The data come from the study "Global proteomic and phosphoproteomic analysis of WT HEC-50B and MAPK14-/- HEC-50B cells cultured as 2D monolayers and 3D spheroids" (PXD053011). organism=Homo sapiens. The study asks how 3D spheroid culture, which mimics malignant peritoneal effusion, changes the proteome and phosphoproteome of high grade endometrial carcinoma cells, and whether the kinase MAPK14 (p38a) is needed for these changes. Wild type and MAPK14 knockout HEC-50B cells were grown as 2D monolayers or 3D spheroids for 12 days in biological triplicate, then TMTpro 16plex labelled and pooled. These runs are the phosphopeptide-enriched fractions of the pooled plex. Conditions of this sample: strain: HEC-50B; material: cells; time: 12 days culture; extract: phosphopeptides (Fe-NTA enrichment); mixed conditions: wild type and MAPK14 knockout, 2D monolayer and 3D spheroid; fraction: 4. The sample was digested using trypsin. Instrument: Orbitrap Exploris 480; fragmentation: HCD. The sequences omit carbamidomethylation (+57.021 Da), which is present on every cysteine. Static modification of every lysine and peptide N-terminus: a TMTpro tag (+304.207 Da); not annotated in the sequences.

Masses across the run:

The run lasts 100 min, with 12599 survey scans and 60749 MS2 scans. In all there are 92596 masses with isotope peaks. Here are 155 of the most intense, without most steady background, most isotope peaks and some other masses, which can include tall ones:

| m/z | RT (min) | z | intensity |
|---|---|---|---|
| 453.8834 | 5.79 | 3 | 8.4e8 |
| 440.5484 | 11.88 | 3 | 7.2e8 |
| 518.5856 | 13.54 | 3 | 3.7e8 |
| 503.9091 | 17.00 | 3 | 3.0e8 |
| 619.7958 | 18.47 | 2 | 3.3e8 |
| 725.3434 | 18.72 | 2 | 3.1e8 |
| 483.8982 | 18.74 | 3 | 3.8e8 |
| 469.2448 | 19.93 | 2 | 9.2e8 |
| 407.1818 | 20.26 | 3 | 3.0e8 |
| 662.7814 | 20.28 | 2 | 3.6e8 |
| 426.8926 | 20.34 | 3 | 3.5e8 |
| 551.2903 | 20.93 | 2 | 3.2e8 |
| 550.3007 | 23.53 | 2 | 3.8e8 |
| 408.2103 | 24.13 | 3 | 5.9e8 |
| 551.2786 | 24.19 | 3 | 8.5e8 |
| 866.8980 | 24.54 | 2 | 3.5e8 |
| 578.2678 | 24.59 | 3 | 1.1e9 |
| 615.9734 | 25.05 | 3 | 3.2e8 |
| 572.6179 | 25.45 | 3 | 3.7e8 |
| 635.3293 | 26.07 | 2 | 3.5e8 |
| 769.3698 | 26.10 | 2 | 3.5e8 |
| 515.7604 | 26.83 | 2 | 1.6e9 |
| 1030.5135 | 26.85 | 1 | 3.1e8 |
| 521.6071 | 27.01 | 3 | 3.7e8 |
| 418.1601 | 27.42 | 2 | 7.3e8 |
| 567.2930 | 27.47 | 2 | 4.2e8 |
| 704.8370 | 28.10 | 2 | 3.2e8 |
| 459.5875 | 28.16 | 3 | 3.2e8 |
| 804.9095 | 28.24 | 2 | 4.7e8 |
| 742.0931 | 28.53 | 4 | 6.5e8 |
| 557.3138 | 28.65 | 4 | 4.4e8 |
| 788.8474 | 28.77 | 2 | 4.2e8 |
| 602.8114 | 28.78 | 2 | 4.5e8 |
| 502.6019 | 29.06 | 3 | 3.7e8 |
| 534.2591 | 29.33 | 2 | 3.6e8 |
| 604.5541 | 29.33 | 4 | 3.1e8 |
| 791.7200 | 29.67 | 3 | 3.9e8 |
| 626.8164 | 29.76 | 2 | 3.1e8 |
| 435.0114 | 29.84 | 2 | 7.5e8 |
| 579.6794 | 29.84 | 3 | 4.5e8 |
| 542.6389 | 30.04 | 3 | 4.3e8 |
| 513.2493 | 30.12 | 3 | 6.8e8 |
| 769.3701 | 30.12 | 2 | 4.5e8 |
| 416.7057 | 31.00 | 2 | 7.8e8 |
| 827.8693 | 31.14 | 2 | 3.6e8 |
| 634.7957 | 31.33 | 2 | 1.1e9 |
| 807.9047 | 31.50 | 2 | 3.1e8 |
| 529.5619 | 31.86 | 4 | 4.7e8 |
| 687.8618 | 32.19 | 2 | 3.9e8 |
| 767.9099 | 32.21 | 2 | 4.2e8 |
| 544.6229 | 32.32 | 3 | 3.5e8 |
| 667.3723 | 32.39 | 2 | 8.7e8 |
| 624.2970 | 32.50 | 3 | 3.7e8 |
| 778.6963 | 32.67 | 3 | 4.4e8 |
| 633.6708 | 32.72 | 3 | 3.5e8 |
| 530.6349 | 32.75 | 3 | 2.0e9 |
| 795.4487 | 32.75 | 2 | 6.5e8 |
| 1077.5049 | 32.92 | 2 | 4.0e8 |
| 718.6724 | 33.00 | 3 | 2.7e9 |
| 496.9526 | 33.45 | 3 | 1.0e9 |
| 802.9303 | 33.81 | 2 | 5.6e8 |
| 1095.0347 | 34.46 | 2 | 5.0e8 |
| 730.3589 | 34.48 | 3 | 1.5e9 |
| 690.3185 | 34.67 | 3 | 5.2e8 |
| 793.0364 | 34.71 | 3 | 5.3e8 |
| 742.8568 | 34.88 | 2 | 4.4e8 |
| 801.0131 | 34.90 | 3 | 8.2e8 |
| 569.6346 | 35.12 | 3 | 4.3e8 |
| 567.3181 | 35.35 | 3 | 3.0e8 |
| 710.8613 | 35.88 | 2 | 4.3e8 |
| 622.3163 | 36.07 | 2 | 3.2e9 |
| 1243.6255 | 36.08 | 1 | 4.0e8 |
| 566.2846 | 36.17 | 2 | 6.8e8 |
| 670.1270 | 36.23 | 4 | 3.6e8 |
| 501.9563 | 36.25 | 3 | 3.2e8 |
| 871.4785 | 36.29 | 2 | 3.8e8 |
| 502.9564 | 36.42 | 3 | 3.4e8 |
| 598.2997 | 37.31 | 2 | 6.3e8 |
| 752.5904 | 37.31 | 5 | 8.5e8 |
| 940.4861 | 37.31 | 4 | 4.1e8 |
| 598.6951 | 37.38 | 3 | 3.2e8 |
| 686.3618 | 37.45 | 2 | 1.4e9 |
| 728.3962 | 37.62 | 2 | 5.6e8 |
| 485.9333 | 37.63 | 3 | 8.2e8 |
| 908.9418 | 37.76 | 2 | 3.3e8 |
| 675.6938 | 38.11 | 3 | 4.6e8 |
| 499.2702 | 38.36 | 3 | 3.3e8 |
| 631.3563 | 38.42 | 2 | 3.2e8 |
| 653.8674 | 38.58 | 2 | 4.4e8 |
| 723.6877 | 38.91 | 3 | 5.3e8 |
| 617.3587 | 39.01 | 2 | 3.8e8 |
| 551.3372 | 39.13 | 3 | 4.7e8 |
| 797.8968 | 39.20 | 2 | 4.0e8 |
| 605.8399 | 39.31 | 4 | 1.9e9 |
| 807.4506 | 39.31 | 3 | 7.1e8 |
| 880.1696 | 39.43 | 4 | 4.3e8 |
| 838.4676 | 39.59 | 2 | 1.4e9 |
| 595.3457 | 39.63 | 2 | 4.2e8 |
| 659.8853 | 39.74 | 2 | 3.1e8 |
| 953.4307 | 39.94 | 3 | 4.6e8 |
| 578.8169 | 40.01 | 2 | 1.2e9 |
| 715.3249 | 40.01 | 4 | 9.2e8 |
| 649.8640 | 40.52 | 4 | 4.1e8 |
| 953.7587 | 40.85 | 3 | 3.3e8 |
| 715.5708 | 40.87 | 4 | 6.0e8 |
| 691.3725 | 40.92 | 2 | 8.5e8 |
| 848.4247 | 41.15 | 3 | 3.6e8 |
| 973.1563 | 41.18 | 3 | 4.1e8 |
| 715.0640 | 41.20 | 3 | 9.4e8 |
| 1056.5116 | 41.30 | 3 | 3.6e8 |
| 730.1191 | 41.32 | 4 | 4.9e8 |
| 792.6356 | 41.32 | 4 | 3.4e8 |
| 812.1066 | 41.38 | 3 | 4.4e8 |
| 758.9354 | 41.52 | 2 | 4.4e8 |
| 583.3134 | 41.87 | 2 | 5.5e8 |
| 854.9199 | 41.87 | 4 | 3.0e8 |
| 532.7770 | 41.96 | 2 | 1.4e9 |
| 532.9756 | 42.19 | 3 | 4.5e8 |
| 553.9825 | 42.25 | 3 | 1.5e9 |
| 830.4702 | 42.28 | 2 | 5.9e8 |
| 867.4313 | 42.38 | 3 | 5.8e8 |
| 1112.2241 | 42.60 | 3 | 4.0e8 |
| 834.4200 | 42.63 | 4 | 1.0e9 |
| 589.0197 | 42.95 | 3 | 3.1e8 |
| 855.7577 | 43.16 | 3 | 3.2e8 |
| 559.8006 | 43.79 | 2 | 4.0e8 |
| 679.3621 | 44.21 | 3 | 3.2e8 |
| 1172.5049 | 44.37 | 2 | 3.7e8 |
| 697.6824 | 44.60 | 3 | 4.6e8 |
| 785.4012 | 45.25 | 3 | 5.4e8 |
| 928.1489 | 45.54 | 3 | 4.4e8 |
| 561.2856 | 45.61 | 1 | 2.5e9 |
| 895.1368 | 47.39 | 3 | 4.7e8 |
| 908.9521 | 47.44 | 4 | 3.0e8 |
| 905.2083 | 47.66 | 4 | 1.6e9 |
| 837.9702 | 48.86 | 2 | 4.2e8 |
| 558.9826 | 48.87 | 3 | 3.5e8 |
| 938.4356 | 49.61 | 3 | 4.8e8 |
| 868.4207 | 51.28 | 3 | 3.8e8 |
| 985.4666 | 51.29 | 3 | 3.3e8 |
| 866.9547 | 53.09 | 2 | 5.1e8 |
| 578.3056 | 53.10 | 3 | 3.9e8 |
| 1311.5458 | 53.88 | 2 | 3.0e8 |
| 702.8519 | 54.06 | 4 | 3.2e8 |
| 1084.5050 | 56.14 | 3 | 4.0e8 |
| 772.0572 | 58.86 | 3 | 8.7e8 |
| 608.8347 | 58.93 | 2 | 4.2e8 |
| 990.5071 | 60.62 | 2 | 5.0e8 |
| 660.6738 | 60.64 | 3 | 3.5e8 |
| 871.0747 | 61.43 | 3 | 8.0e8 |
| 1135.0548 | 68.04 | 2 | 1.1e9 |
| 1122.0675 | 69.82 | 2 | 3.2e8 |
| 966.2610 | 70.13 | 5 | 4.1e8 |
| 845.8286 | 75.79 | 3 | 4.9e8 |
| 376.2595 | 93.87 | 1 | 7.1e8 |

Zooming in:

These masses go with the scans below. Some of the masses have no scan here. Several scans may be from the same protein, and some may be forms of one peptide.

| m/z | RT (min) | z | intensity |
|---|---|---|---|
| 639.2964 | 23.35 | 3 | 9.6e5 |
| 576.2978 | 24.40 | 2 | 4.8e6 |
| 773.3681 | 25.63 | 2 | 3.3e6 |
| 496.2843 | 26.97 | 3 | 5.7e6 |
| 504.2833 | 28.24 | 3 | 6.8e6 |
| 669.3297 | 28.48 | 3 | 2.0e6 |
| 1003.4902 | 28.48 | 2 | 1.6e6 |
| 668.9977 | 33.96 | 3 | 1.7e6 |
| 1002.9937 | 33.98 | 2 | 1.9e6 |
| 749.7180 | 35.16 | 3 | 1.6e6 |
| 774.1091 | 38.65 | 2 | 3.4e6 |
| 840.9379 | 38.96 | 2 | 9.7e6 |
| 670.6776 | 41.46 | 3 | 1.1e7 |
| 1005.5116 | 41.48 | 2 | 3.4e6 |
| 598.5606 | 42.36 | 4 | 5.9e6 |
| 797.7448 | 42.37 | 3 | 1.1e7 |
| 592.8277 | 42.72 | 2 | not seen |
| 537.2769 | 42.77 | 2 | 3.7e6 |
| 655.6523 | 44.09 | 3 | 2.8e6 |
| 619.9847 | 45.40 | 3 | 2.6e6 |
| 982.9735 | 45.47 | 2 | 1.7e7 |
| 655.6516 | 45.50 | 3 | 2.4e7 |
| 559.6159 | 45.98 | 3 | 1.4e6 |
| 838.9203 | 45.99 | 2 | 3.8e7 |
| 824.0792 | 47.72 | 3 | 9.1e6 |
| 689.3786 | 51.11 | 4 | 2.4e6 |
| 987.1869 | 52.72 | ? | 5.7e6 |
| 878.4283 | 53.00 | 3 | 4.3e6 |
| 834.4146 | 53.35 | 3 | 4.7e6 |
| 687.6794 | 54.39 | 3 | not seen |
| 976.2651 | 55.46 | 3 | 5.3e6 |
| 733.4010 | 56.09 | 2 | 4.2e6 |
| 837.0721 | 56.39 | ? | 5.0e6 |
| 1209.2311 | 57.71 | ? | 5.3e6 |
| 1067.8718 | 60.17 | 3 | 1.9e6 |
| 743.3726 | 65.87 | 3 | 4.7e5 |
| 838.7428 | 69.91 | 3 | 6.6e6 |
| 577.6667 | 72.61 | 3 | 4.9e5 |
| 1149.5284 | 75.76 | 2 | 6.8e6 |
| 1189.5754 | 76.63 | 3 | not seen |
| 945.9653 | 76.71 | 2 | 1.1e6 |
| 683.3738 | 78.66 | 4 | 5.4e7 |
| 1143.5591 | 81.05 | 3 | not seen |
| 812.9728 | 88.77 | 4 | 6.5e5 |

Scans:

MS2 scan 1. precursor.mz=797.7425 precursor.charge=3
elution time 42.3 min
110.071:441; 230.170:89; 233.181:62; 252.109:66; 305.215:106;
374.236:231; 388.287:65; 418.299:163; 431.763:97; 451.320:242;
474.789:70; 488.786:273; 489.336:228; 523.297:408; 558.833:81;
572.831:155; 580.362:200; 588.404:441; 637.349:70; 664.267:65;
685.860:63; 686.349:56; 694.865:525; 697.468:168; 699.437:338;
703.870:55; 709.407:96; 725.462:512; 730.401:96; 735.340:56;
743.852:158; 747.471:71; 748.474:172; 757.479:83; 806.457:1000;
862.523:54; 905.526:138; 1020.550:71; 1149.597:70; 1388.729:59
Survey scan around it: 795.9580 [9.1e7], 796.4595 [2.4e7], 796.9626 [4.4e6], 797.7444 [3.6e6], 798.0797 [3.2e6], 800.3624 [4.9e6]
Fragment annotation:
451.32 y1
580.36 y2
709.41 y3
806.46 y4
905.53 y5
1020.55 y6
1149.60 y7
418.30 b1
489.34 b2
588.40 b3
725.46 b4
862.52 b5
431.76 b5++
488.79 b6++
743.85 b10++
523.30 b7-H3PO4++
572.83 b8-H3PO4++
637.35 b9-H3PO4++
1388.73 b10-H3PO4
694.87 b10-H3PO4++
735.34 b10-NH3++
697.47 a4
252.11 internal-HN
110.07 imm H
305.22 whole tag
Proposed sequence: IAVHHNS(ph)VEDVPEEK, 0.99

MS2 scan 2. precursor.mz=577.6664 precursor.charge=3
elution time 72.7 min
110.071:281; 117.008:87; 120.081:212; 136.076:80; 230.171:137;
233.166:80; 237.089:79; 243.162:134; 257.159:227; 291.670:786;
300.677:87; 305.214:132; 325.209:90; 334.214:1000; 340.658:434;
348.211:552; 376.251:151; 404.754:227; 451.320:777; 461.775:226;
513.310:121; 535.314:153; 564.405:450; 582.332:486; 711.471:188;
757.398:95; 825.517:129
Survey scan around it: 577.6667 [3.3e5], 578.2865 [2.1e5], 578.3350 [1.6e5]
Fragment annotation:
451.32 y1
564.41 y2
711.47 y3
825.52 y4
376.25 b1
513.31 b2
257.16 b2++
340.66 b3++
582.33 b3-H3PO4
291.67 b3-H3PO4++
348.21 b4-H3PO4++
404.75 b5-H3PO4++
461.78 b6-H3PO4++
535.31 b7-H3PO4++
110.07 imm H
120.08 imm F
305.21 whole tag
Proposed sequence: AHS(ph)ILNFLK, 0.99

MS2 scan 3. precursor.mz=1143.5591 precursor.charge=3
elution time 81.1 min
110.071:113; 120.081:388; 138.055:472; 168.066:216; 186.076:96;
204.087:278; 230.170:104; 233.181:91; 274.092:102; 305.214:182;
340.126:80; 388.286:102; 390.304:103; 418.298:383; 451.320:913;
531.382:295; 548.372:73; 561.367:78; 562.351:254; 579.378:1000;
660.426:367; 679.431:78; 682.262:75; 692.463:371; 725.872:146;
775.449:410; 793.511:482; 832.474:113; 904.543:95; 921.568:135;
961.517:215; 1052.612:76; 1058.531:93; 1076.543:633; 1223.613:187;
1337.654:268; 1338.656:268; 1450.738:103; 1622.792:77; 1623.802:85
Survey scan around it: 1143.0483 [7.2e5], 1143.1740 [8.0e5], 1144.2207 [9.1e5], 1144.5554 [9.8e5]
Fragment annotation:
451.32 y1
579.38 y2
692.46 y3
793.51 y4
921.57 y5
1052.61 y6
418.30 b1
531.38 b2
660.43 b3
775.45 b4
832.47 b5
961.52 b6
1076.54 b7
1223.61 b8
1337.65 b9
1450.74 b10
1622.79 b12
561.37 y2-H2O
562.35 y2-NH3
904.54 y5-NH3
1058.53 b7-H2O
390.30 a1
120.08 imm F
305.21 whole tag
1338.66 b9 isotope
1623.80 b12 isotope
Proposed sequence: LLEDGEDFNLGDALDS(ph)SNSMQTIQK, 0.35; alternatively LLEDGEDFNLGDALDSSNS(ph)MQTIQK, 0.30; alternatively LLEDGEDFNLGDALDSS(ph)NSMQTIQK, 0.25
The doubt is over which residue is modified.

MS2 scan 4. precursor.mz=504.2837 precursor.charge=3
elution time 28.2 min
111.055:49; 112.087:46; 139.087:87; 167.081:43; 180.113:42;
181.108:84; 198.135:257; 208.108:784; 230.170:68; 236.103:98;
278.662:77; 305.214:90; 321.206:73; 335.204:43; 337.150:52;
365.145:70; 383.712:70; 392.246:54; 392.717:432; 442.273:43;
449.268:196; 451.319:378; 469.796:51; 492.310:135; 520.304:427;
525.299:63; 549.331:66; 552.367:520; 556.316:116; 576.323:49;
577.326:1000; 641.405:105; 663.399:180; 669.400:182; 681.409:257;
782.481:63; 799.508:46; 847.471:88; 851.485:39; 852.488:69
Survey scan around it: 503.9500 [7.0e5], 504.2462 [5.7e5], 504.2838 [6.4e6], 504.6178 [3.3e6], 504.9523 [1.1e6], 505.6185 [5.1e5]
Fragment annotation:
451.32 y1
552.37 y2
112.09 imm R-NH3
305.21 whole tag
Proposed sequence: M(ox)GLRT(ph)TK, 0.15; alternatively PFS(ph)IETK via the M+1 peak, 0.15; alternatively something unlisted, 0.70
Another sequence also explains some of the peaks.

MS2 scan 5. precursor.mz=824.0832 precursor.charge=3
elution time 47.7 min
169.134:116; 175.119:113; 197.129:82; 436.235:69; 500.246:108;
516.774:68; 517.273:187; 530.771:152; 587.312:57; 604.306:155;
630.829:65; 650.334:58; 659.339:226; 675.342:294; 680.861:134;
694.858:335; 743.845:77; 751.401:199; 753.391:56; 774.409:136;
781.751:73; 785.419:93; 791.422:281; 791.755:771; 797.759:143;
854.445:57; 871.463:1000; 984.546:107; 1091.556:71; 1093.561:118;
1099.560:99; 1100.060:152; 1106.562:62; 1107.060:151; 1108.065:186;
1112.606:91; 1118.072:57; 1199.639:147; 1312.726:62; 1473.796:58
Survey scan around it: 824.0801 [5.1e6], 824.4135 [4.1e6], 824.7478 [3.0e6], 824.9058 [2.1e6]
Fragment annotation:
175.12 y1
517.27 y5
604.31 y6
675.34 y7
774.41 y8
871.46 y9
436.24 y9++
984.55 y10
1112.61 y12
1199.64 y13
1312.73 y14
743.85 b11++
500.25 y5-NH3
854.45 y9-NH3
530.77 b7-H3PO4++
587.31 b8-H3PO4++
630.83 b9-H3PO4++
659.34 b10-H3PO4++
694.86 b11-H3PO4++
751.40 b12-H3PO4++
791.42 prec-H3PO4+++
169.13 internal-PV-CO
197.13 internal-PV
791.76 prec-H3PO4+++ isotope
Proposed sequence: S(ph)SRGQEEISGALPVASPASSR, 0.70; alternatively SS(ph)RGQEEISGALPVASPASSR, 0.25
The doubt is over which residue is modified.

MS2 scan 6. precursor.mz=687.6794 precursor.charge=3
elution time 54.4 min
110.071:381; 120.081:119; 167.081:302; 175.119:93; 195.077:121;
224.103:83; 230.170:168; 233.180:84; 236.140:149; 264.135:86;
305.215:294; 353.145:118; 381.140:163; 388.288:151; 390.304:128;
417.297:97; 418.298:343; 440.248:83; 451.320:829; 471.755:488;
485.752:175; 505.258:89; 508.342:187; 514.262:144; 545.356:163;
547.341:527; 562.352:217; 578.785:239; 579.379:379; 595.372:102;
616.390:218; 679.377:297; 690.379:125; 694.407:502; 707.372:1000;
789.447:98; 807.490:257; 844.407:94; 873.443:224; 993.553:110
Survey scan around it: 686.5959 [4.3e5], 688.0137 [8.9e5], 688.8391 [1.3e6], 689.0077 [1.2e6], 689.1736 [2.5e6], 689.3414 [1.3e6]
Fragment annotation:
451.32 y1
579.38 y2
694.41 y3
807.49 y4
993.55 y6
418.30 b1
547.34 b2
707.37 b3
562.35 y2-NH3
873.44 b5-H3PO4
390.30 a1
679.38 a3
305.22 whole tag
Proposed sequence: IECPS(ph)PGELDQK, 0.99

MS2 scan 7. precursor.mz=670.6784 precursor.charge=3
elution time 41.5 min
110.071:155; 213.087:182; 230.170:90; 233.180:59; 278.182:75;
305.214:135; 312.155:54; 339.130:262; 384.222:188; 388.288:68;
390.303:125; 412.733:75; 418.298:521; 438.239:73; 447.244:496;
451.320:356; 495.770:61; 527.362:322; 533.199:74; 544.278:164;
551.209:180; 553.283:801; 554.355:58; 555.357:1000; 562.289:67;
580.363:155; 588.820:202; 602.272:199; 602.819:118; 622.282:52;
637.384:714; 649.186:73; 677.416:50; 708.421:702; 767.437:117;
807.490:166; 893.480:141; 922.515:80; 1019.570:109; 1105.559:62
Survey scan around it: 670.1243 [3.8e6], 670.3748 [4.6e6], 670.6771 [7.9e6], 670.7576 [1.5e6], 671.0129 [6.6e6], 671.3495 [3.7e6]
Fragment annotation:
451.32 y1
580.36 y2
637.38 y3
708.42 y4
807.49 y5
922.52 y6
1019.57 y7
418.30 b1
555.36 b2
278.18 b2++
767.44 b4
384.22 b4++
412.73 b5++
602.27 b8++
893.48 b6-H3PO4
447.24 b6-H3PO4++
495.77 b7-H3PO4++
1105.56 b8-H3PO4
553.28 b8-H3PO4++
602.82 b9-H3PO4++
390.30 a1
527.36 a2
213.09 internal-PD
312.16 internal-PDV
649.19 internal-PDGS(ph)PD
110.07 imm H
305.21 whole tag
Proposed sequence: LHPDGS(ph)PDVAGEK, 0.99

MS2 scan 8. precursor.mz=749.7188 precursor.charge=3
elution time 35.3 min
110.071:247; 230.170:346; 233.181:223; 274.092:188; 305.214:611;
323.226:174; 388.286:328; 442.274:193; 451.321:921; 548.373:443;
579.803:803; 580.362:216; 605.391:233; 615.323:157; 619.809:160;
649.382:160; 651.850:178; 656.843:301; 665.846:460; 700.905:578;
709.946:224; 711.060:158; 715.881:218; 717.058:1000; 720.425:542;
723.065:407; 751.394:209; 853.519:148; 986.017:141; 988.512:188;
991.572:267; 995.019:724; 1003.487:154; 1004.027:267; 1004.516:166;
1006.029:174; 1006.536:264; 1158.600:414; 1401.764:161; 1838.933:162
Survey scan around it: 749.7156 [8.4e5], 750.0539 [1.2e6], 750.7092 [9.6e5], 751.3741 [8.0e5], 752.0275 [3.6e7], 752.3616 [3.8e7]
Fragment annotation:
451.32 y1
580.36 y2
442.27 b1
1158.60 b8
579.80 b8++
615.32 b9++
665.85 b10++
649.38 y3-H3PO4
720.43 y4-H3PO4
991.57 y7-H3PO4
656.84 b10-H2O++
717.06 prec-H3PO4+++
110.07 imm H
305.21 whole tag
Proposed sequence: HYRGPAGDATVAS(ph)EK, 0.99

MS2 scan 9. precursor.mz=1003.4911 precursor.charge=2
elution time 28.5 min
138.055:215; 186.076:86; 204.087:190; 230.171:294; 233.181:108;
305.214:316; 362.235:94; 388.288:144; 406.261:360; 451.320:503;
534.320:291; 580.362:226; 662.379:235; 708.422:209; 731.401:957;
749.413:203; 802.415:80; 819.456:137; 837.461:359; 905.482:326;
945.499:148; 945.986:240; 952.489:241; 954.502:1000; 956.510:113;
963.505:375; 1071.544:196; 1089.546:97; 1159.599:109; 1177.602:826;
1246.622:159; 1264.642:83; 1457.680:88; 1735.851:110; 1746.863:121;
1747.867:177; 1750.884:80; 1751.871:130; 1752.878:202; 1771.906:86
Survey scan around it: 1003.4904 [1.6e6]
Fragment annotation:
451.32 y1
580.36 y2
708.42 y3
837.46 y4
952.49 y5
1177.60 y7
406.26 b1
534.32 b2
662.38 b3
819.46 y4-H2O
1159.60 y7-H2O
1246.62 y8-H3PO4
731.40 b4-H3PO4
956.51 b6-H3PO4
1071.54 b7-H3PO4
1457.68 b10-H3PO4
954.50 prec-H3PO4++
305.21 whole tag
Proposed sequence: TQQS(ph)PQDEQEK, 0.99

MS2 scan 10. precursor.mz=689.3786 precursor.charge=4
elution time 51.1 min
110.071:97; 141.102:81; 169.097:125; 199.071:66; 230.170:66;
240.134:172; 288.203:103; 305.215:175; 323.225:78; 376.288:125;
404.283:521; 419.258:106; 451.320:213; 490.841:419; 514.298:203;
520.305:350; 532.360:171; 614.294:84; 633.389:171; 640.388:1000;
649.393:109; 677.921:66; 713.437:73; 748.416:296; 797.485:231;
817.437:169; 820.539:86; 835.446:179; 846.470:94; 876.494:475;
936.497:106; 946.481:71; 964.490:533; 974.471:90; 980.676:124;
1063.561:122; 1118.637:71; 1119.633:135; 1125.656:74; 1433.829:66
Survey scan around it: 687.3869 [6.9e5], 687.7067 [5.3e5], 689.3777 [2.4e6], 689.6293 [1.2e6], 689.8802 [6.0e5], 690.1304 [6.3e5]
Fragment annotation:
451.32 y1
980.68 y3
490.84 y3++
846.47 y9++
419.26 b1
520.31 b2
633.39 b3
748.42 b4
835.45 b5
964.49 b6
1063.56 b7
532.36 y4-H3PO4++
677.92 y6-H3PO4++
713.44 y7-H3PO4++
797.49 y9-H3PO4++
1119.63 y15-H3PO4++
817.44 b5-H2O
946.48 b6-H2O
936.50 a6
141.10 internal-PA-CO
169.10 internal-PA
240.13 internal-PAA
305.22 whole tag
Proposed sequence: NTLDSEVPAAYQT(ph)PKK, 0.99

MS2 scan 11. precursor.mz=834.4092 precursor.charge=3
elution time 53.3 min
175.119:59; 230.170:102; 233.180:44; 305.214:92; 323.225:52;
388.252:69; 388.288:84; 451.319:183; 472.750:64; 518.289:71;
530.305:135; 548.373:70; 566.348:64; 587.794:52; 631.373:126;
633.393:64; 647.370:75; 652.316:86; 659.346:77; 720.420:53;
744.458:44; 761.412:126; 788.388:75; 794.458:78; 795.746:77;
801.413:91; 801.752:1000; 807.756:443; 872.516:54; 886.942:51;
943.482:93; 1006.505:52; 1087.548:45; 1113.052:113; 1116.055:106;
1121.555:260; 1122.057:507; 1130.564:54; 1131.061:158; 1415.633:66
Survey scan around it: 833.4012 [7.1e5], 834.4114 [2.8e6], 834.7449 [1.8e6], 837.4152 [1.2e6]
Fragment annotation:
175.12 y1
530.31 y6
659.35 y7
788.39 y8
472.75 y9++
587.79 y11++
652.32 y12++
886.94 y16++
943.48 y17++
1415.63 y13-NH3
1006.51 y19-H3PO4++
518.29 b3-H3PO4
631.37 b4-H3PO4
744.46 b5-H3PO4
872.52 b6-H3PO4
801.75 prec-H3PO4+++
305.21 whole tag
Proposed sequence: SGS(ph)LLQVEETEREEGLGAGR, 0.85; alternatively S(ph)GSLLQVEETEREEGLGAGR, 0.15
The doubt is over which residue is modified.

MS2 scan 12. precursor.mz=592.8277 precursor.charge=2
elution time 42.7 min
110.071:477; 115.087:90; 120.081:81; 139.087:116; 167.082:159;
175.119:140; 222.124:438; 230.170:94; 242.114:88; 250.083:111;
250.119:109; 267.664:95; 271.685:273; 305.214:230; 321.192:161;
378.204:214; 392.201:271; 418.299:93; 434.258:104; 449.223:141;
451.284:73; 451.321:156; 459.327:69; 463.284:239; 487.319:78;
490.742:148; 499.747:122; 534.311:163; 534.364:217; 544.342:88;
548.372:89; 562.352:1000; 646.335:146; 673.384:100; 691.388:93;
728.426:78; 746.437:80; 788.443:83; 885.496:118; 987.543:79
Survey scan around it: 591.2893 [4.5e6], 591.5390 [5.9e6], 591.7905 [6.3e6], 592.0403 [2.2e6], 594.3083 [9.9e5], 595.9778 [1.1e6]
Fragment annotation: none
Proposed sequence: no confident match

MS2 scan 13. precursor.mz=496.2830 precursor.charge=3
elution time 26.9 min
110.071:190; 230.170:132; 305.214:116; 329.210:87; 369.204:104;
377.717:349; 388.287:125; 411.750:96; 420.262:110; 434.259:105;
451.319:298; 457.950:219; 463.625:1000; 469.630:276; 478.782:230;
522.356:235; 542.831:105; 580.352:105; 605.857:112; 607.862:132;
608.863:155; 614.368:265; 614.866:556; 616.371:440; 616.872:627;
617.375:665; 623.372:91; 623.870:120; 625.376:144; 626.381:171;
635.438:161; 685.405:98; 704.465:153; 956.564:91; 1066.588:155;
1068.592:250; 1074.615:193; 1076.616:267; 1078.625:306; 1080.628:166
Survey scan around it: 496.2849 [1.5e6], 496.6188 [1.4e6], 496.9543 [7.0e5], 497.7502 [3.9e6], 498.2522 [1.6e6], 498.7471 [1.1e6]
Fragment annotation:
451.32 y1
522.36 y2
635.44 y3
685.41 b3
704.47 y4-H3PO4
377.72 b4-H3PO4++
434.26 b5-H3PO4++
463.63 prec-H3PO4+++
110.07 imm H
305.21 whole tag
Proposed sequence: RSHS(ph)LAK, 0.98

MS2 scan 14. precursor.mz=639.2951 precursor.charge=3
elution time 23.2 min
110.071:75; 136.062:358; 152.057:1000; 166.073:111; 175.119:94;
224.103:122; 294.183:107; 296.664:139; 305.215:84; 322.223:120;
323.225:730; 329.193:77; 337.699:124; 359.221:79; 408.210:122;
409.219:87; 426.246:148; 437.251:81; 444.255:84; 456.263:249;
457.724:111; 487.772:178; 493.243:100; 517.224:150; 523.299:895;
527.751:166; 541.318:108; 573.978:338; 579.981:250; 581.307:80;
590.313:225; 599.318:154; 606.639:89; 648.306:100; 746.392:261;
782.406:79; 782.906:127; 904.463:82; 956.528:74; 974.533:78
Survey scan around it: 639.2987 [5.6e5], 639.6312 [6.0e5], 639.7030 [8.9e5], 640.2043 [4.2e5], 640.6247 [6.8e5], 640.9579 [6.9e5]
Fragment annotation:
175.12 y1
329.19 y3
426.25 y4
523.30 y5
457.72 b6++
493.24 b7++
409.22 y4-NH3
296.66 y6-H3PO4++
746.39 y8-H3PO4
904.46 y10-H3PO4
294.18 b3-H3PO4++
337.70 b4-H3PO4++
444.26 b7-H3PO4++
974.53 b8-H3PO4
487.77 b8-H3PO4++
527.75 b8-H2O++
648.31 b11-H3PO4++
606.64 prec-H3PO4+++
305.22 whole tag
Proposed sequence: RGS(ph)SAAASPGS(ph)PPPGR, 0.80; alternatively RGSS(ph)AAASPGS(ph)PPPGR, 0.20
The doubt is over which residue is modified.

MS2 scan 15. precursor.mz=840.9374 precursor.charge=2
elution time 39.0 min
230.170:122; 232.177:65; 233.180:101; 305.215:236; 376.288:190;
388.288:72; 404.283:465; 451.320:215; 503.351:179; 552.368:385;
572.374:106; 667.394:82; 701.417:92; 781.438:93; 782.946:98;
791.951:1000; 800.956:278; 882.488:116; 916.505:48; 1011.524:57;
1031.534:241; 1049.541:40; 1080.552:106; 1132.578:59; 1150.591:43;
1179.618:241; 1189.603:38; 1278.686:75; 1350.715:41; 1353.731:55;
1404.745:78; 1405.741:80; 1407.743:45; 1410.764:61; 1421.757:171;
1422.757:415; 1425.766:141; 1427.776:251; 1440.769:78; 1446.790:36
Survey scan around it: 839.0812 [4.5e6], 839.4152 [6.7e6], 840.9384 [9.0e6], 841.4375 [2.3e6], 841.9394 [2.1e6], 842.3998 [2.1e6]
Fragment annotation:
451.32 y1
552.37 y2
667.39 y3
781.44 y4
882.49 y5
1011.52 y6
404.28 b1
503.35 b2
1080.55 y7-H3PO4
1179.62 y8-H3PO4
572.37 b3-H3PO4
701.42 b4-H3PO4
916.51 b6-H3PO4
1031.53 b7-H3PO4
1132.58 b8-H3PO4
376.29 a1
791.95 prec-H3PO4++
305.22 whole tag
Proposed sequence: VVS(ph)ETNDTK, 0.99

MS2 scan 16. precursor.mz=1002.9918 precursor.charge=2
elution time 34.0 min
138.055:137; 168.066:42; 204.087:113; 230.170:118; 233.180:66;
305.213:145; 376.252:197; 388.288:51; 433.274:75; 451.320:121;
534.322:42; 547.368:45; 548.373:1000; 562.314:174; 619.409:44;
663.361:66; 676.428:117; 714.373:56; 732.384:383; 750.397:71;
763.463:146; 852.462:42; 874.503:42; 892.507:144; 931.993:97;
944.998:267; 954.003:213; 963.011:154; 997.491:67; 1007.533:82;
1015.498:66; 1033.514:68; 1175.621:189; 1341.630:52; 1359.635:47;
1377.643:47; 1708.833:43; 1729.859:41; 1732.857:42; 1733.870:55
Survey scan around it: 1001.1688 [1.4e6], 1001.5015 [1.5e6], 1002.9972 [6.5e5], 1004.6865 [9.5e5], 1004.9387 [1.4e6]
Fragment annotation:
451.32 y1
548.37 y2
619.41 y3
676.43 y4
763.46 y5
892.51 y6
1007.53 y7
1175.62 y9
376.25 b1
433.27 b2
562.31 b3
663.36 b4
874.50 y6-H2O
732.38 b5-H3PO4
1015.50 b8-H3PO4
1359.64 b12-H3PO4
534.32 a3
954.00 prec-H3PO4++
305.21 whole tag
Proposed sequence: AGETS(ph)PADESGAPK, 0.99

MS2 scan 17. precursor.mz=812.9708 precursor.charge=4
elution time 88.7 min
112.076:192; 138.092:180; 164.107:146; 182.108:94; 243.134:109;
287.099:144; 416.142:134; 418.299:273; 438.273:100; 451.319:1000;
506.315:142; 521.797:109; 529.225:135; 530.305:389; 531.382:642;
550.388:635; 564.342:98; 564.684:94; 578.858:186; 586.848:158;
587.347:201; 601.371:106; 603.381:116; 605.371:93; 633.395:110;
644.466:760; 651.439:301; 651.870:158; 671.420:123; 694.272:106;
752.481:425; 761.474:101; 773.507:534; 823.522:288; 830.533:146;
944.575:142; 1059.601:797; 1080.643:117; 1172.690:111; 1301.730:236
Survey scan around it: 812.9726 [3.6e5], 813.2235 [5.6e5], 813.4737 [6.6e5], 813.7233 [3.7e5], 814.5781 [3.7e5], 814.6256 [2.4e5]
Fragment annotation:
451.32 y1
550.39 y2
651.44 y3
752.48 y4
823.52 y5
418.30 b1
531.38 b2
644.47 b3
773.51 b4
830.53 b5
944.58 b6
1059.60 b7
1172.69 b8
1301.73 b9
243.13 internal-LE
287.10 internal-GND
416.14 internal-EGND
Proposed sequence: LILEGNDIELVSNSAALIQQATTVK, 0.99

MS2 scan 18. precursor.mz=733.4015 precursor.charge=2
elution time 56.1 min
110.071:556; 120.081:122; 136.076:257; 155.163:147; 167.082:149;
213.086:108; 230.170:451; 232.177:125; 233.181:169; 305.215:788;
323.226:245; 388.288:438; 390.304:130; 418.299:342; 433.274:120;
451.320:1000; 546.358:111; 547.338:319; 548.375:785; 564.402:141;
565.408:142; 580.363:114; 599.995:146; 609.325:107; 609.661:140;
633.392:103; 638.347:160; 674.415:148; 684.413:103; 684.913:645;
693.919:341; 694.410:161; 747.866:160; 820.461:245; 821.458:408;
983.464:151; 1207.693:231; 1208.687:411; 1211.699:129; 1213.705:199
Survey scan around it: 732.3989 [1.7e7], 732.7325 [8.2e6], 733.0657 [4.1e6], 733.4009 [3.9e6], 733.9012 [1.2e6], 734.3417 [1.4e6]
Fragment annotation:
451.32 y1
548.38 y2
418.30 b1
547.34 b2
694.41 b3
674.42 y4-H3PO4
390.30 a1
684.41 prec-H3PO4++
120.08 imm F
305.22 whole tag
Proposed sequence: LEFGS(ph)PK, 0.65; alternatively something unlisted, 0.35

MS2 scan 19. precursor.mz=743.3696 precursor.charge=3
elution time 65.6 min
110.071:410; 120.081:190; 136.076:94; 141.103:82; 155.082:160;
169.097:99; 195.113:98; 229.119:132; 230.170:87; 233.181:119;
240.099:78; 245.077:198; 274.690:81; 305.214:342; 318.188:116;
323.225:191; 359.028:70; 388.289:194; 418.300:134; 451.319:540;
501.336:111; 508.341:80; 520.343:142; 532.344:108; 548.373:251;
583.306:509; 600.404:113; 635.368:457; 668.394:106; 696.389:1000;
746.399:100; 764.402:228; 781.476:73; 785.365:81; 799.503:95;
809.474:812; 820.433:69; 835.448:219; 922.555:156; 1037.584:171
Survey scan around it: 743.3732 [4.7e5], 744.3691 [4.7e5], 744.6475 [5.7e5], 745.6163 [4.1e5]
Fragment annotation:
451.32 y1
583.31 b2
696.39 b3
809.47 b4
922.56 b5
1037.58 b6
520.34 y2-H3PO4
635.37 y3-H3PO4
318.19 y3-H3PO4++
835.45 y5-H3PO4
668.39 a3
781.48 a4
229.12 internal-DL
245.08 internal-DE
136.08 imm Y
305.21 whole tag
Proposed sequence: YDLILDEQAEDS(ph)K via the M+1 peak, 0.70; alternatively YDLILDEQ(deam)AEDS(ph)K, 0.30
Either deamidation, or the instrument picked a heavier isotope.

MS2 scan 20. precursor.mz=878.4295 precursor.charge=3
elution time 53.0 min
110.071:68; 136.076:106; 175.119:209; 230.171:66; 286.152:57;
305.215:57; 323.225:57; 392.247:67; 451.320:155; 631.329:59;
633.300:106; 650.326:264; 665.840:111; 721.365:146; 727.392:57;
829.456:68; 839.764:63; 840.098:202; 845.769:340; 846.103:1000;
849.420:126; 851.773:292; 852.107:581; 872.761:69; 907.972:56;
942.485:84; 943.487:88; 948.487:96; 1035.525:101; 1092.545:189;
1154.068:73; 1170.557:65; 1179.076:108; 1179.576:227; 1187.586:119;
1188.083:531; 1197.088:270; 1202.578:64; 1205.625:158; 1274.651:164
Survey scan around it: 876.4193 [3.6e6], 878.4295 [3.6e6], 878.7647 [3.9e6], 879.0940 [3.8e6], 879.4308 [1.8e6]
Fragment annotation:
175.12 y1
650.33 y6
721.37 y7
849.42 y8
948.49 y9
1035.53 y10
1092.55 y11
1205.63 y12
392.25 b1
727.39 b4
942.49 b6
631.33 b8++
286.15 y3-NH3
633.30 y6-NH3
1274.65 y13-H3PO4
665.84 b9-H3PO4++
907.97 b14-H3PO4++
943.49 b15-H3PO4++
845.77 prec-H3PO4+++
872.76 prec-NH3+++
136.08 imm Y
305.22 whole tag
846.10 prec-H3PO4+++ isotope
Proposed sequence: STFSTNYRS(ph)LGSVQAPSYGAR, 0.99

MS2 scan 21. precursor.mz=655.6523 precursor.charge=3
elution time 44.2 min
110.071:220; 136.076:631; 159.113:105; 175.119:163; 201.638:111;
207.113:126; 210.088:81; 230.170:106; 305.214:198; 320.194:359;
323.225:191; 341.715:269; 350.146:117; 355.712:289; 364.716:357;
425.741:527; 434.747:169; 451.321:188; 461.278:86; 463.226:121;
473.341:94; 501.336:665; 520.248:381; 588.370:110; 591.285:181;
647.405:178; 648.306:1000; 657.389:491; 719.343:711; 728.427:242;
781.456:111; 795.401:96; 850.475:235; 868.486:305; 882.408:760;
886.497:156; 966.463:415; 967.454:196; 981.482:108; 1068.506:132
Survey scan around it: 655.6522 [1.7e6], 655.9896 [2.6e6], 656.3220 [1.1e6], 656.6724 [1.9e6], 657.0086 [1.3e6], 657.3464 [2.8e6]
Fragment annotation:
175.12 y1
463.23 y5
520.25 y6
591.29 y7
648.31 y8
719.34 y9
882.41 y10
981.48 y11
1068.51 y12
501.34 b2
588.37 b3
657.39 b4-H3PO4
728.43 b5-H3PO4
886.50 b7-H3PO4
966.46 b7-H2O
473.34 a2
136.08 imm Y
305.21 whole tag
Proposed sequence: PVSS(ph)AASVYAGAGGSGSR, 0.95

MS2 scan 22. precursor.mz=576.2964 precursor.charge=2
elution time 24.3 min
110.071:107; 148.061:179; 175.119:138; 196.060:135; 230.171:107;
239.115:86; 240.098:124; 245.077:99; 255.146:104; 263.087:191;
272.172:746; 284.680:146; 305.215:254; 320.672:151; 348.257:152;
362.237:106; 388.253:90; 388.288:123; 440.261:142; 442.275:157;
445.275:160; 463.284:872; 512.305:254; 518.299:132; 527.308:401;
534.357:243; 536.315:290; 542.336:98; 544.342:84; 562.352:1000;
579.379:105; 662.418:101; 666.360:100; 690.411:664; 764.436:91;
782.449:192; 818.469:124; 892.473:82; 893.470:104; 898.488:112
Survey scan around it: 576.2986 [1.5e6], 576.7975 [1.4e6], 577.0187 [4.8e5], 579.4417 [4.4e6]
Fragment annotation:
148.06 y1
263.09 y2
362.24 b1
463.28 b2
562.35 b3
690.41 b4
818.47 b5
245.08 y2-H2O
445.28 b2-H2O
544.34 b3-H2O
534.36 a3
662.42 a4
305.22 whole tag
Proposed sequence: GTVQQADE, 0.95

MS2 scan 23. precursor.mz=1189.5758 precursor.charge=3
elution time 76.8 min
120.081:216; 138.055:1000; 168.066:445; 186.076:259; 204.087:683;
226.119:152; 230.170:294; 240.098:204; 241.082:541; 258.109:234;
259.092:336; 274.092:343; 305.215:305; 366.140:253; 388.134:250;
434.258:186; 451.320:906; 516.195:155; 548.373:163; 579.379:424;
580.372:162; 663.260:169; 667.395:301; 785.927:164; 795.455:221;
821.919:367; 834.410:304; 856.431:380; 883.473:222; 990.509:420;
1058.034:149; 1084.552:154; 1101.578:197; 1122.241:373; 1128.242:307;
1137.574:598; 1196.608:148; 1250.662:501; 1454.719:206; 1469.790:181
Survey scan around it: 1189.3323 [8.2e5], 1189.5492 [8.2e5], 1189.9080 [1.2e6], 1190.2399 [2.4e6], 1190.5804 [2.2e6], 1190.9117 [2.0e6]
Fragment annotation:
834.41 y9
1084.55 y11
1454.72 y14
305.22 whole tag
Proposed sequence: SLLQS(ph)EQQPSWTDDLPLCHLSGVGSASNR, 0.45; alternatively S(ph)LLQSEQQPSWTDDLPLCHLSGVGSASNR, 0.10; alternatively something unlisted, 0.45
The doubt is over which residue is modified.

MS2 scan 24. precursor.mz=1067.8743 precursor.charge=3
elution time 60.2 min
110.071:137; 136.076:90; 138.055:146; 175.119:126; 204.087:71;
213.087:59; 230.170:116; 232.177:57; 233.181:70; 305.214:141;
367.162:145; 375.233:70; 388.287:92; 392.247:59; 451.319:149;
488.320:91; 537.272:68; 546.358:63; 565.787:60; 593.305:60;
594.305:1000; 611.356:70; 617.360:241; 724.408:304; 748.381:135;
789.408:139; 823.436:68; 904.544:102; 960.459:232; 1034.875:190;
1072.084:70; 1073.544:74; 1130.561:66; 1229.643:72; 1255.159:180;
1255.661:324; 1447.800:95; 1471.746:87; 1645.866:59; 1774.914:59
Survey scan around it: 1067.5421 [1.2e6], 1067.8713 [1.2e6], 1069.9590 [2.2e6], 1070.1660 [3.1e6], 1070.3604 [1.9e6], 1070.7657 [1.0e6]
Fragment annotation:
175.12 y1
375.23 y3
488.32 y4
617.36 y5
789.41 y7
611.36 y8++
1447.80 y10
724.41 y10++
392.25 b1
594.31 b3
748.38 b5
960.46 b7
1073.54 b8
1130.56 b9
1229.64 b10
1645.87 y12-H3PO4
823.44 y12-H3PO4++
1774.91 y13-H3PO4
1072.08 y17-H3PO4++
1255.16 y21-H3PO4++
1034.88 prec-H3PO4+++
213.09 internal-DP
367.16 internal-DPGP
305.21 whole tag
1255.66 y21-H3PO4++ isotope
Proposed sequence: SSDPGPDIGVVEES(ph)PEKGDEISLR via the M+1 peak, 0.99

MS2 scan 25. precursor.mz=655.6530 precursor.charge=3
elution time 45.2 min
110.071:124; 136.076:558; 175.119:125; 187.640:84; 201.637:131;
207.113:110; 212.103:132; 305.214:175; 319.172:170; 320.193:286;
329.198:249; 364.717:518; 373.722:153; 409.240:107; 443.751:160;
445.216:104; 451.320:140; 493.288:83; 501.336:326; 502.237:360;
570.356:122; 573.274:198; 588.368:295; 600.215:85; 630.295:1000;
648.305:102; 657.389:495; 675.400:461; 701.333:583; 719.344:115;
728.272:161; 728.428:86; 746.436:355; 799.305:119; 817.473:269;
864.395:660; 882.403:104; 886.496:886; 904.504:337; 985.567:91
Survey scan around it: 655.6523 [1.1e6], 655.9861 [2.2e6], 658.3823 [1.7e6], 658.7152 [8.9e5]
Same precursor as scan 21. A modification may sit on another residue here, which would move the fragments between the two sites. The peaks in common include scan 21's b2, b3 and y1.
Fragment annotation:
175.12 y1
319.17 y3
600.22 y6
728.27 y8
799.31 y9
501.34 b2
588.37 b3
675.40 b4
746.44 b5
817.47 b6
904.50 b7
445.22 y5-H3PO4
502.24 y6-H3PO4
573.27 y7-H3PO4
630.30 y8-H3PO4
701.33 y9-H3PO4
864.40 y10-H3PO4
570.36 b3-H2O
657.39 b4-H2O
728.43 b5-H2O
886.50 b7-H2O
985.57 b8-H2O
136.08 imm Y
305.21 whole tag
Proposed sequence: PVSSAASVYAGAGGS(ph)GSR, 0.90; alternatively PVSSAASVYAGAGGSGS(ph)R, 0.10
The doubt is over which residue is modified.

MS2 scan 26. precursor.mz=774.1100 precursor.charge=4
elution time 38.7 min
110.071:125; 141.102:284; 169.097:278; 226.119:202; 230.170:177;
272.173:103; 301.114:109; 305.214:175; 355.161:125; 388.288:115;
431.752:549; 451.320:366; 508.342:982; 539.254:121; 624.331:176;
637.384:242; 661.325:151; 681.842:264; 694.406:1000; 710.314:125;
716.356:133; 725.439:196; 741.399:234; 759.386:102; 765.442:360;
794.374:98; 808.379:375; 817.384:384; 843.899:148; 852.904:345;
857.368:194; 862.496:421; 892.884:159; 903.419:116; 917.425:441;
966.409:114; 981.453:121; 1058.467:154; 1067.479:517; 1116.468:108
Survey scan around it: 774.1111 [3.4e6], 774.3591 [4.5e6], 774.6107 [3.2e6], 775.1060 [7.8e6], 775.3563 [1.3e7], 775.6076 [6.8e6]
Fragment annotation:
451.32 y1
508.34 y2
637.38 y3
694.41 y4
765.44 y5
862.50 y6
431.75 y6++
624.33 b8++
681.84 b9++
966.41 b14++
1116.47 b17++
716.36 b10-H3PO4++
817.38 b12-H3PO4++
857.37 b12-H2O++
852.90 b13-H3PO4++
892.88 b13-H2O++
917.43 b14-H3PO4++
981.45 b15-H3PO4++
1067.48 b17-H3PO4++
141.10 internal-PA-CO
169.10 internal-PA
226.12 internal-PAG
301.11 internal-QGD
355.16 internal-PAGE
305.21 whole tag
Proposed sequence: LGRETEEQDS(ph)DSAEQGDPAGEGK, 0.75; alternatively LGRET(ph)EEQDSDSAEQGDPAGEGK, 0.10; alternatively LGRETEEQDSDS(ph)AEQGDPAGEGK, 0.10
The doubt is over which residue is modified.

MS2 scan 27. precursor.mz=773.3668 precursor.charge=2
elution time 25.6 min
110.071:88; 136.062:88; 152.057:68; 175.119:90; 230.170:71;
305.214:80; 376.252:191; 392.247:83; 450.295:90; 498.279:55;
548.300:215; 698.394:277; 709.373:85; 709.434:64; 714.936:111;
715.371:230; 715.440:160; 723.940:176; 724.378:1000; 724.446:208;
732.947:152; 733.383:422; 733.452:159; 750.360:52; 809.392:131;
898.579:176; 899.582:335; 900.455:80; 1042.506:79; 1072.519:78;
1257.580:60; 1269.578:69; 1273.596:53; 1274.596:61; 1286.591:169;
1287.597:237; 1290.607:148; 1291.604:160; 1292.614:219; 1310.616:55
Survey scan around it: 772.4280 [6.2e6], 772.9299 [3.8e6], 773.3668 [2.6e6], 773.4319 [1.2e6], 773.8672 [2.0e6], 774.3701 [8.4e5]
Fragment annotation:
175.12 y1
498.28 y4
698.39 y6
900.46 y8
392.25 b1
548.30 b3-H3PO4
750.36 b5-H3PO4
724.38 prec-H3PO4++
110.07 imm H
305.21 whole tag
Proposed sequence: SSS(ph)SDSIHSVR, 0.65; alternatively SS(ph)SSDSIHSVR, 0.25
The doubt is over which residue is modified.

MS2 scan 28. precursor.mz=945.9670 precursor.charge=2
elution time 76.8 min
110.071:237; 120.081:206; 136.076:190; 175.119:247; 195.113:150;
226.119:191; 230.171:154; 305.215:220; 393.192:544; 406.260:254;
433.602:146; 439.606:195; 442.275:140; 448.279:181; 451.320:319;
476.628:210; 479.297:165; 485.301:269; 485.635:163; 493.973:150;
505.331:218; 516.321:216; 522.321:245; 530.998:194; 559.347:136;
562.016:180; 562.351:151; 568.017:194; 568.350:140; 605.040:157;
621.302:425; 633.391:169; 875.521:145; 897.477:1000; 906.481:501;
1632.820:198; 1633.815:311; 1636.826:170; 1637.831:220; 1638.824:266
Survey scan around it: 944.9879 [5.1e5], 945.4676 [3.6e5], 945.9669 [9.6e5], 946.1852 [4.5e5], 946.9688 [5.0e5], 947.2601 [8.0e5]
Fragment annotation:
175.12 y1
393.19 y3
621.30 y5
406.26 b1
505.33 b2
633.39 b3
305.22 whole tag
Proposed sequence: TVQS(ph)LEIDLDSMR, 0.99

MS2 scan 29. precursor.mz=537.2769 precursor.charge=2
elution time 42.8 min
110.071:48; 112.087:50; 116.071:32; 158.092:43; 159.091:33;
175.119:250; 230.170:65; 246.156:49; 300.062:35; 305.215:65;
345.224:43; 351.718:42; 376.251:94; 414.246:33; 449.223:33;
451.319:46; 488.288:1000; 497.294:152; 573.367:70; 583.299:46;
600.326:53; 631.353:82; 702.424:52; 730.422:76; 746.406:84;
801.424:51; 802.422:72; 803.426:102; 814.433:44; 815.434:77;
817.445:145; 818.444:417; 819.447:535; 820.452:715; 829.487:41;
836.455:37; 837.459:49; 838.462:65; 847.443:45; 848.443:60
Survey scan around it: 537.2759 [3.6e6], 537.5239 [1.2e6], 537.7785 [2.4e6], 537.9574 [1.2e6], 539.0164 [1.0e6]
Fragment annotation: none
Proposed sequence: none found

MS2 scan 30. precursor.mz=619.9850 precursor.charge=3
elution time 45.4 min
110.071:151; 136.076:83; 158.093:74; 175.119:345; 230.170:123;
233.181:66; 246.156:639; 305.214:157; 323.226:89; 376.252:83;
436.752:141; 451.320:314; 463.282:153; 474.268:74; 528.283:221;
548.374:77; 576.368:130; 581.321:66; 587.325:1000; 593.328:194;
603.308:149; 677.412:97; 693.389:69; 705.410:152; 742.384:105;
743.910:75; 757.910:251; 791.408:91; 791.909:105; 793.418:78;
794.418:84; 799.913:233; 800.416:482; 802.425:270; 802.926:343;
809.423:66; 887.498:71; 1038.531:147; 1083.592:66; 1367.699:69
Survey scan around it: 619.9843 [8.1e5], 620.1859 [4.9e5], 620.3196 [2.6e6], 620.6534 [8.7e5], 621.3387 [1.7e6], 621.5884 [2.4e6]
Fragment annotation:
175.12 y1
246.16 y2
474.27 y4
603.31 y5
436.75 y7++
376.25 b1
463.28 b2
576.37 b3
705.41 b4
742.38 b10++
158.09 y1-NH3
528.28 y9-H3PO4++
802.43 b5-NH3
693.39 b10-H3PO4++
757.91 b11-H3PO4++
548.37 a3
677.41 a4
587.33 prec-H3PO4+++
305.21 whole tag
Proposed sequence: ASLENS(ph)LREVEAR, 0.99

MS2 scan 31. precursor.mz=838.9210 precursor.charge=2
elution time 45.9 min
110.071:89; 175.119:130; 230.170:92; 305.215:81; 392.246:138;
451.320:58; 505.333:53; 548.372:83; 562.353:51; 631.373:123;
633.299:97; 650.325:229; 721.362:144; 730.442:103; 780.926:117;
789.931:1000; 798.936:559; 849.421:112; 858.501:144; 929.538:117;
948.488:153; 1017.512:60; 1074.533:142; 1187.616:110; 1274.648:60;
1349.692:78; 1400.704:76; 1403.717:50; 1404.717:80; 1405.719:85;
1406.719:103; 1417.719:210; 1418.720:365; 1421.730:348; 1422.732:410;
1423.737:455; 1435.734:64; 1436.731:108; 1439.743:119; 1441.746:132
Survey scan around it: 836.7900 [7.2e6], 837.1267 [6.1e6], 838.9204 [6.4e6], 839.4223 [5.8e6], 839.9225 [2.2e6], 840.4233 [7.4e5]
Against scan 20, this peptide measures about 956.44 Da lighter. The peaks in common include that scan's b1, y1, y6, y7, y8 and y9.
Fragment annotation:
175.12 y1
650.33 y6
721.36 y7
849.42 y8
948.49 y9
392.25 b1
505.33 b2
562.35 b3
633.30 y6-NH3
1017.51 y10-H3PO4
1074.53 y11-H3PO4
1187.62 y12-H3PO4
631.37 b4-H3PO4
730.44 b5-H3PO4
858.50 b6-H3PO4
929.54 b7-H3PO4
789.93 prec-H3PO4++
305.22 whole tag
Proposed sequence: SLGS(ph)VQAPSYGAR, 0.98

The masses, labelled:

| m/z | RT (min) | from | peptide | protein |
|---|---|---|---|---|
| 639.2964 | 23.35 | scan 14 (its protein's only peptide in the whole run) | RGS(ph)SAAASPGS(ph)PPPGR (site uncertain) | STK32C (rests on one peptide) |
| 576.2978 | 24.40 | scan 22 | GTVQQADE | RPL9 |
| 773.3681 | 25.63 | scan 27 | SSS(ph)SDSIHSVR (site uncertain) | SSH1 |
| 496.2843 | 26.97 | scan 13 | RSHS(ph)LAK | SSH1 (or a close relative) |
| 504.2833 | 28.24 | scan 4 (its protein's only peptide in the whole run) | M(ox)GLRT(ph)TK (only a guess) | EDARADD, if the peptide is right (rests on one peptide) |
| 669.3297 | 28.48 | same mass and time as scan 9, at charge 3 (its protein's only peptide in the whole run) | TQQS(ph)PQDEQEK | VPS35 (rests on one peptide) |
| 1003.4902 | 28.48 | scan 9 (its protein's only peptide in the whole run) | TQQS(ph)PQDEQEK | VPS35 (rests on one peptide) |
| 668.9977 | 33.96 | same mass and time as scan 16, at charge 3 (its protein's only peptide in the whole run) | AGETS(ph)PADESGAPK | ZHX1 (rests on one peptide) |
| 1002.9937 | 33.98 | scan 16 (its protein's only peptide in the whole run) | AGETS(ph)PADESGAPK | ZHX1 (rests on one peptide) |
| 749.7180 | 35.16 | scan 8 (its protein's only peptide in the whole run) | HYRGPAGDATVAS(ph)EK | SLC1A5 (rests on one peptide) |
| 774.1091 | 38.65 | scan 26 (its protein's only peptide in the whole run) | LGRETEEQDS(ph)DSAEQGDPAGEGK (site uncertain) | TRIM16 (rests on one peptide) |
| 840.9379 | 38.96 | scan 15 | VVS(ph)ETNDTK | KRT18 (or a close relative) |
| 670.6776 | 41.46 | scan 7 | LHPDGS(ph)PDVAGEK | TICRR |
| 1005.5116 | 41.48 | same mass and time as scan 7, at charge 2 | LHPDGS(ph)PDVAGEK | TICRR |
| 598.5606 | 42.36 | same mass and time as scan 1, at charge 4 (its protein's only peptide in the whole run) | IAVHHNS(ph)VEDVPEEK | ZHX1 (rests on one peptide) |
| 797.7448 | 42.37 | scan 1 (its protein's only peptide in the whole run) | IAVHHNS(ph)VEDVPEEK | ZHX1 (rests on one peptide) |
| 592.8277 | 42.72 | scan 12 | unlabelled | - |
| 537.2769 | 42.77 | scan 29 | unlabelled | - |
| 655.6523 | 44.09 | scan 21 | PVSS(ph)AASVYAGAGGSGSR | KRT18 (or a close relative) |
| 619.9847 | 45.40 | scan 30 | ASLENS(ph)LREVEAR | KRT18 (or a close relative) |
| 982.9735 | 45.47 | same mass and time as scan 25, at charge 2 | PVSSAASVYAGAGGS(ph)GSR (site uncertain) | KRT18 (or a close relative) |
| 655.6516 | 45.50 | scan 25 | PVSSAASVYAGAGGS(ph)GSR (site uncertain) | KRT18 (or a close relative) |
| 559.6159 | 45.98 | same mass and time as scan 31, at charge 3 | SLGS(ph)VQAPSYGAR | KRT18 (or a close relative) |
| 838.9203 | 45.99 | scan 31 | SLGS(ph)VQAPSYGAR | KRT18 (or a close relative) |
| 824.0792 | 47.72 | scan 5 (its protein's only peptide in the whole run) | S(ph)SRGQEEISGALPVASPASSR (site uncertain) | MTRR (rests on one peptide) |
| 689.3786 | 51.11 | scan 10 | NTLDSEVPAAYQT(ph)PKK | TICRR |
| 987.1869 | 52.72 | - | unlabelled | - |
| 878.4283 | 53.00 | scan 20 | STFSTNYRS(ph)LGSVQAPSYGAR | KRT18 (or a close relative) |
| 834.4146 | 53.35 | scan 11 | SGS(ph)LLQVEETEREEGLGAGR (site uncertain) | SSH1 |
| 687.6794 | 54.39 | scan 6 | IECPS(ph)PGELDQK | TICRR |
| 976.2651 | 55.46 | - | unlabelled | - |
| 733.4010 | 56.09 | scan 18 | LEFGS(ph)PK (uncertain) | SSH1, if the peptide is right |
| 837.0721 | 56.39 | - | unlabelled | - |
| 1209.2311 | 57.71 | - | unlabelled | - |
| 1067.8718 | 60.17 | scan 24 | SSDPGPDIGVVEES(ph)PEKGDEISLR via the M+1 peak | TICRR |
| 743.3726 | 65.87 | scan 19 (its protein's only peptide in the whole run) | YDLILDEQAEDS(ph)K via the M+1 peak (uncertain) | PPIL4 (rests on one peptide) |
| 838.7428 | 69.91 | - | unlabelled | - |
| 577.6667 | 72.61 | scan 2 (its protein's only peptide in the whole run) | AHS(ph)ILNFLK | ERICH1 (rests on one peptide) |
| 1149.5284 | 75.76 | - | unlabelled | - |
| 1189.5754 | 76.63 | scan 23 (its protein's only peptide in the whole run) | SLLQS(ph)EQQPSWTDDLPLCHLSGVGSASNR (only a guess) | TAB1, if the peptide is right (rests on one peptide) |
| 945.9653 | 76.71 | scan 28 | TVQS(ph)LEIDLDSMR | KRT18 (or a close relative) |
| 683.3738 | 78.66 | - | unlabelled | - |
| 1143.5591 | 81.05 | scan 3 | LLEDGEDFNLGDALDS(ph)SNSMQTIQK (site uncertain) | KRT18 (or a close relative) |
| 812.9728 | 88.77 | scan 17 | LILEGNDIELVSNSAALIQQATTVK | RPL9 |

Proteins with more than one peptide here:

- Scans 1 and 16: 2 peptides of Zinc fingers and homeoboxes protein 1 (ZHX1, Q9UKY1). These scans cover residues 196-210 and 644-657 of its 873 residues.
- Scans 3, 15, 20, 21, 25, 28, 30 and 31: 7 peptides of Keratin, type I cytoskeletal 18 (KRT18, P05783). These scans cover residues 7-45, 302-314, 318-330, 383-407 and 418-426 of its 430 residues.
- Scans 6, 7, 10 and 24: 4 peptides of Treslin (TICRR, Q7Z2Z1). These scans cover residues 594-606, 988-1011, 1093-1108 and 1330-1341 of its 1910 residues.
- Scans 11, 13 and 27: 3 peptides of Protein phosphatase Slingshot homolog 1 (SSH1, Q8WYL5). These scans cover residues 581-600, 935-945 and 975-981 of its 1049 residues. 1 of the peptides could also come from a close relative. Scan 18 may belong here too.
- Scans 17 and 22: 2 peptides of Large ribosomal subunit protein uL6 (RPL9, P32969). These scans cover residues 144-168 and 185-192 of its 192 residues.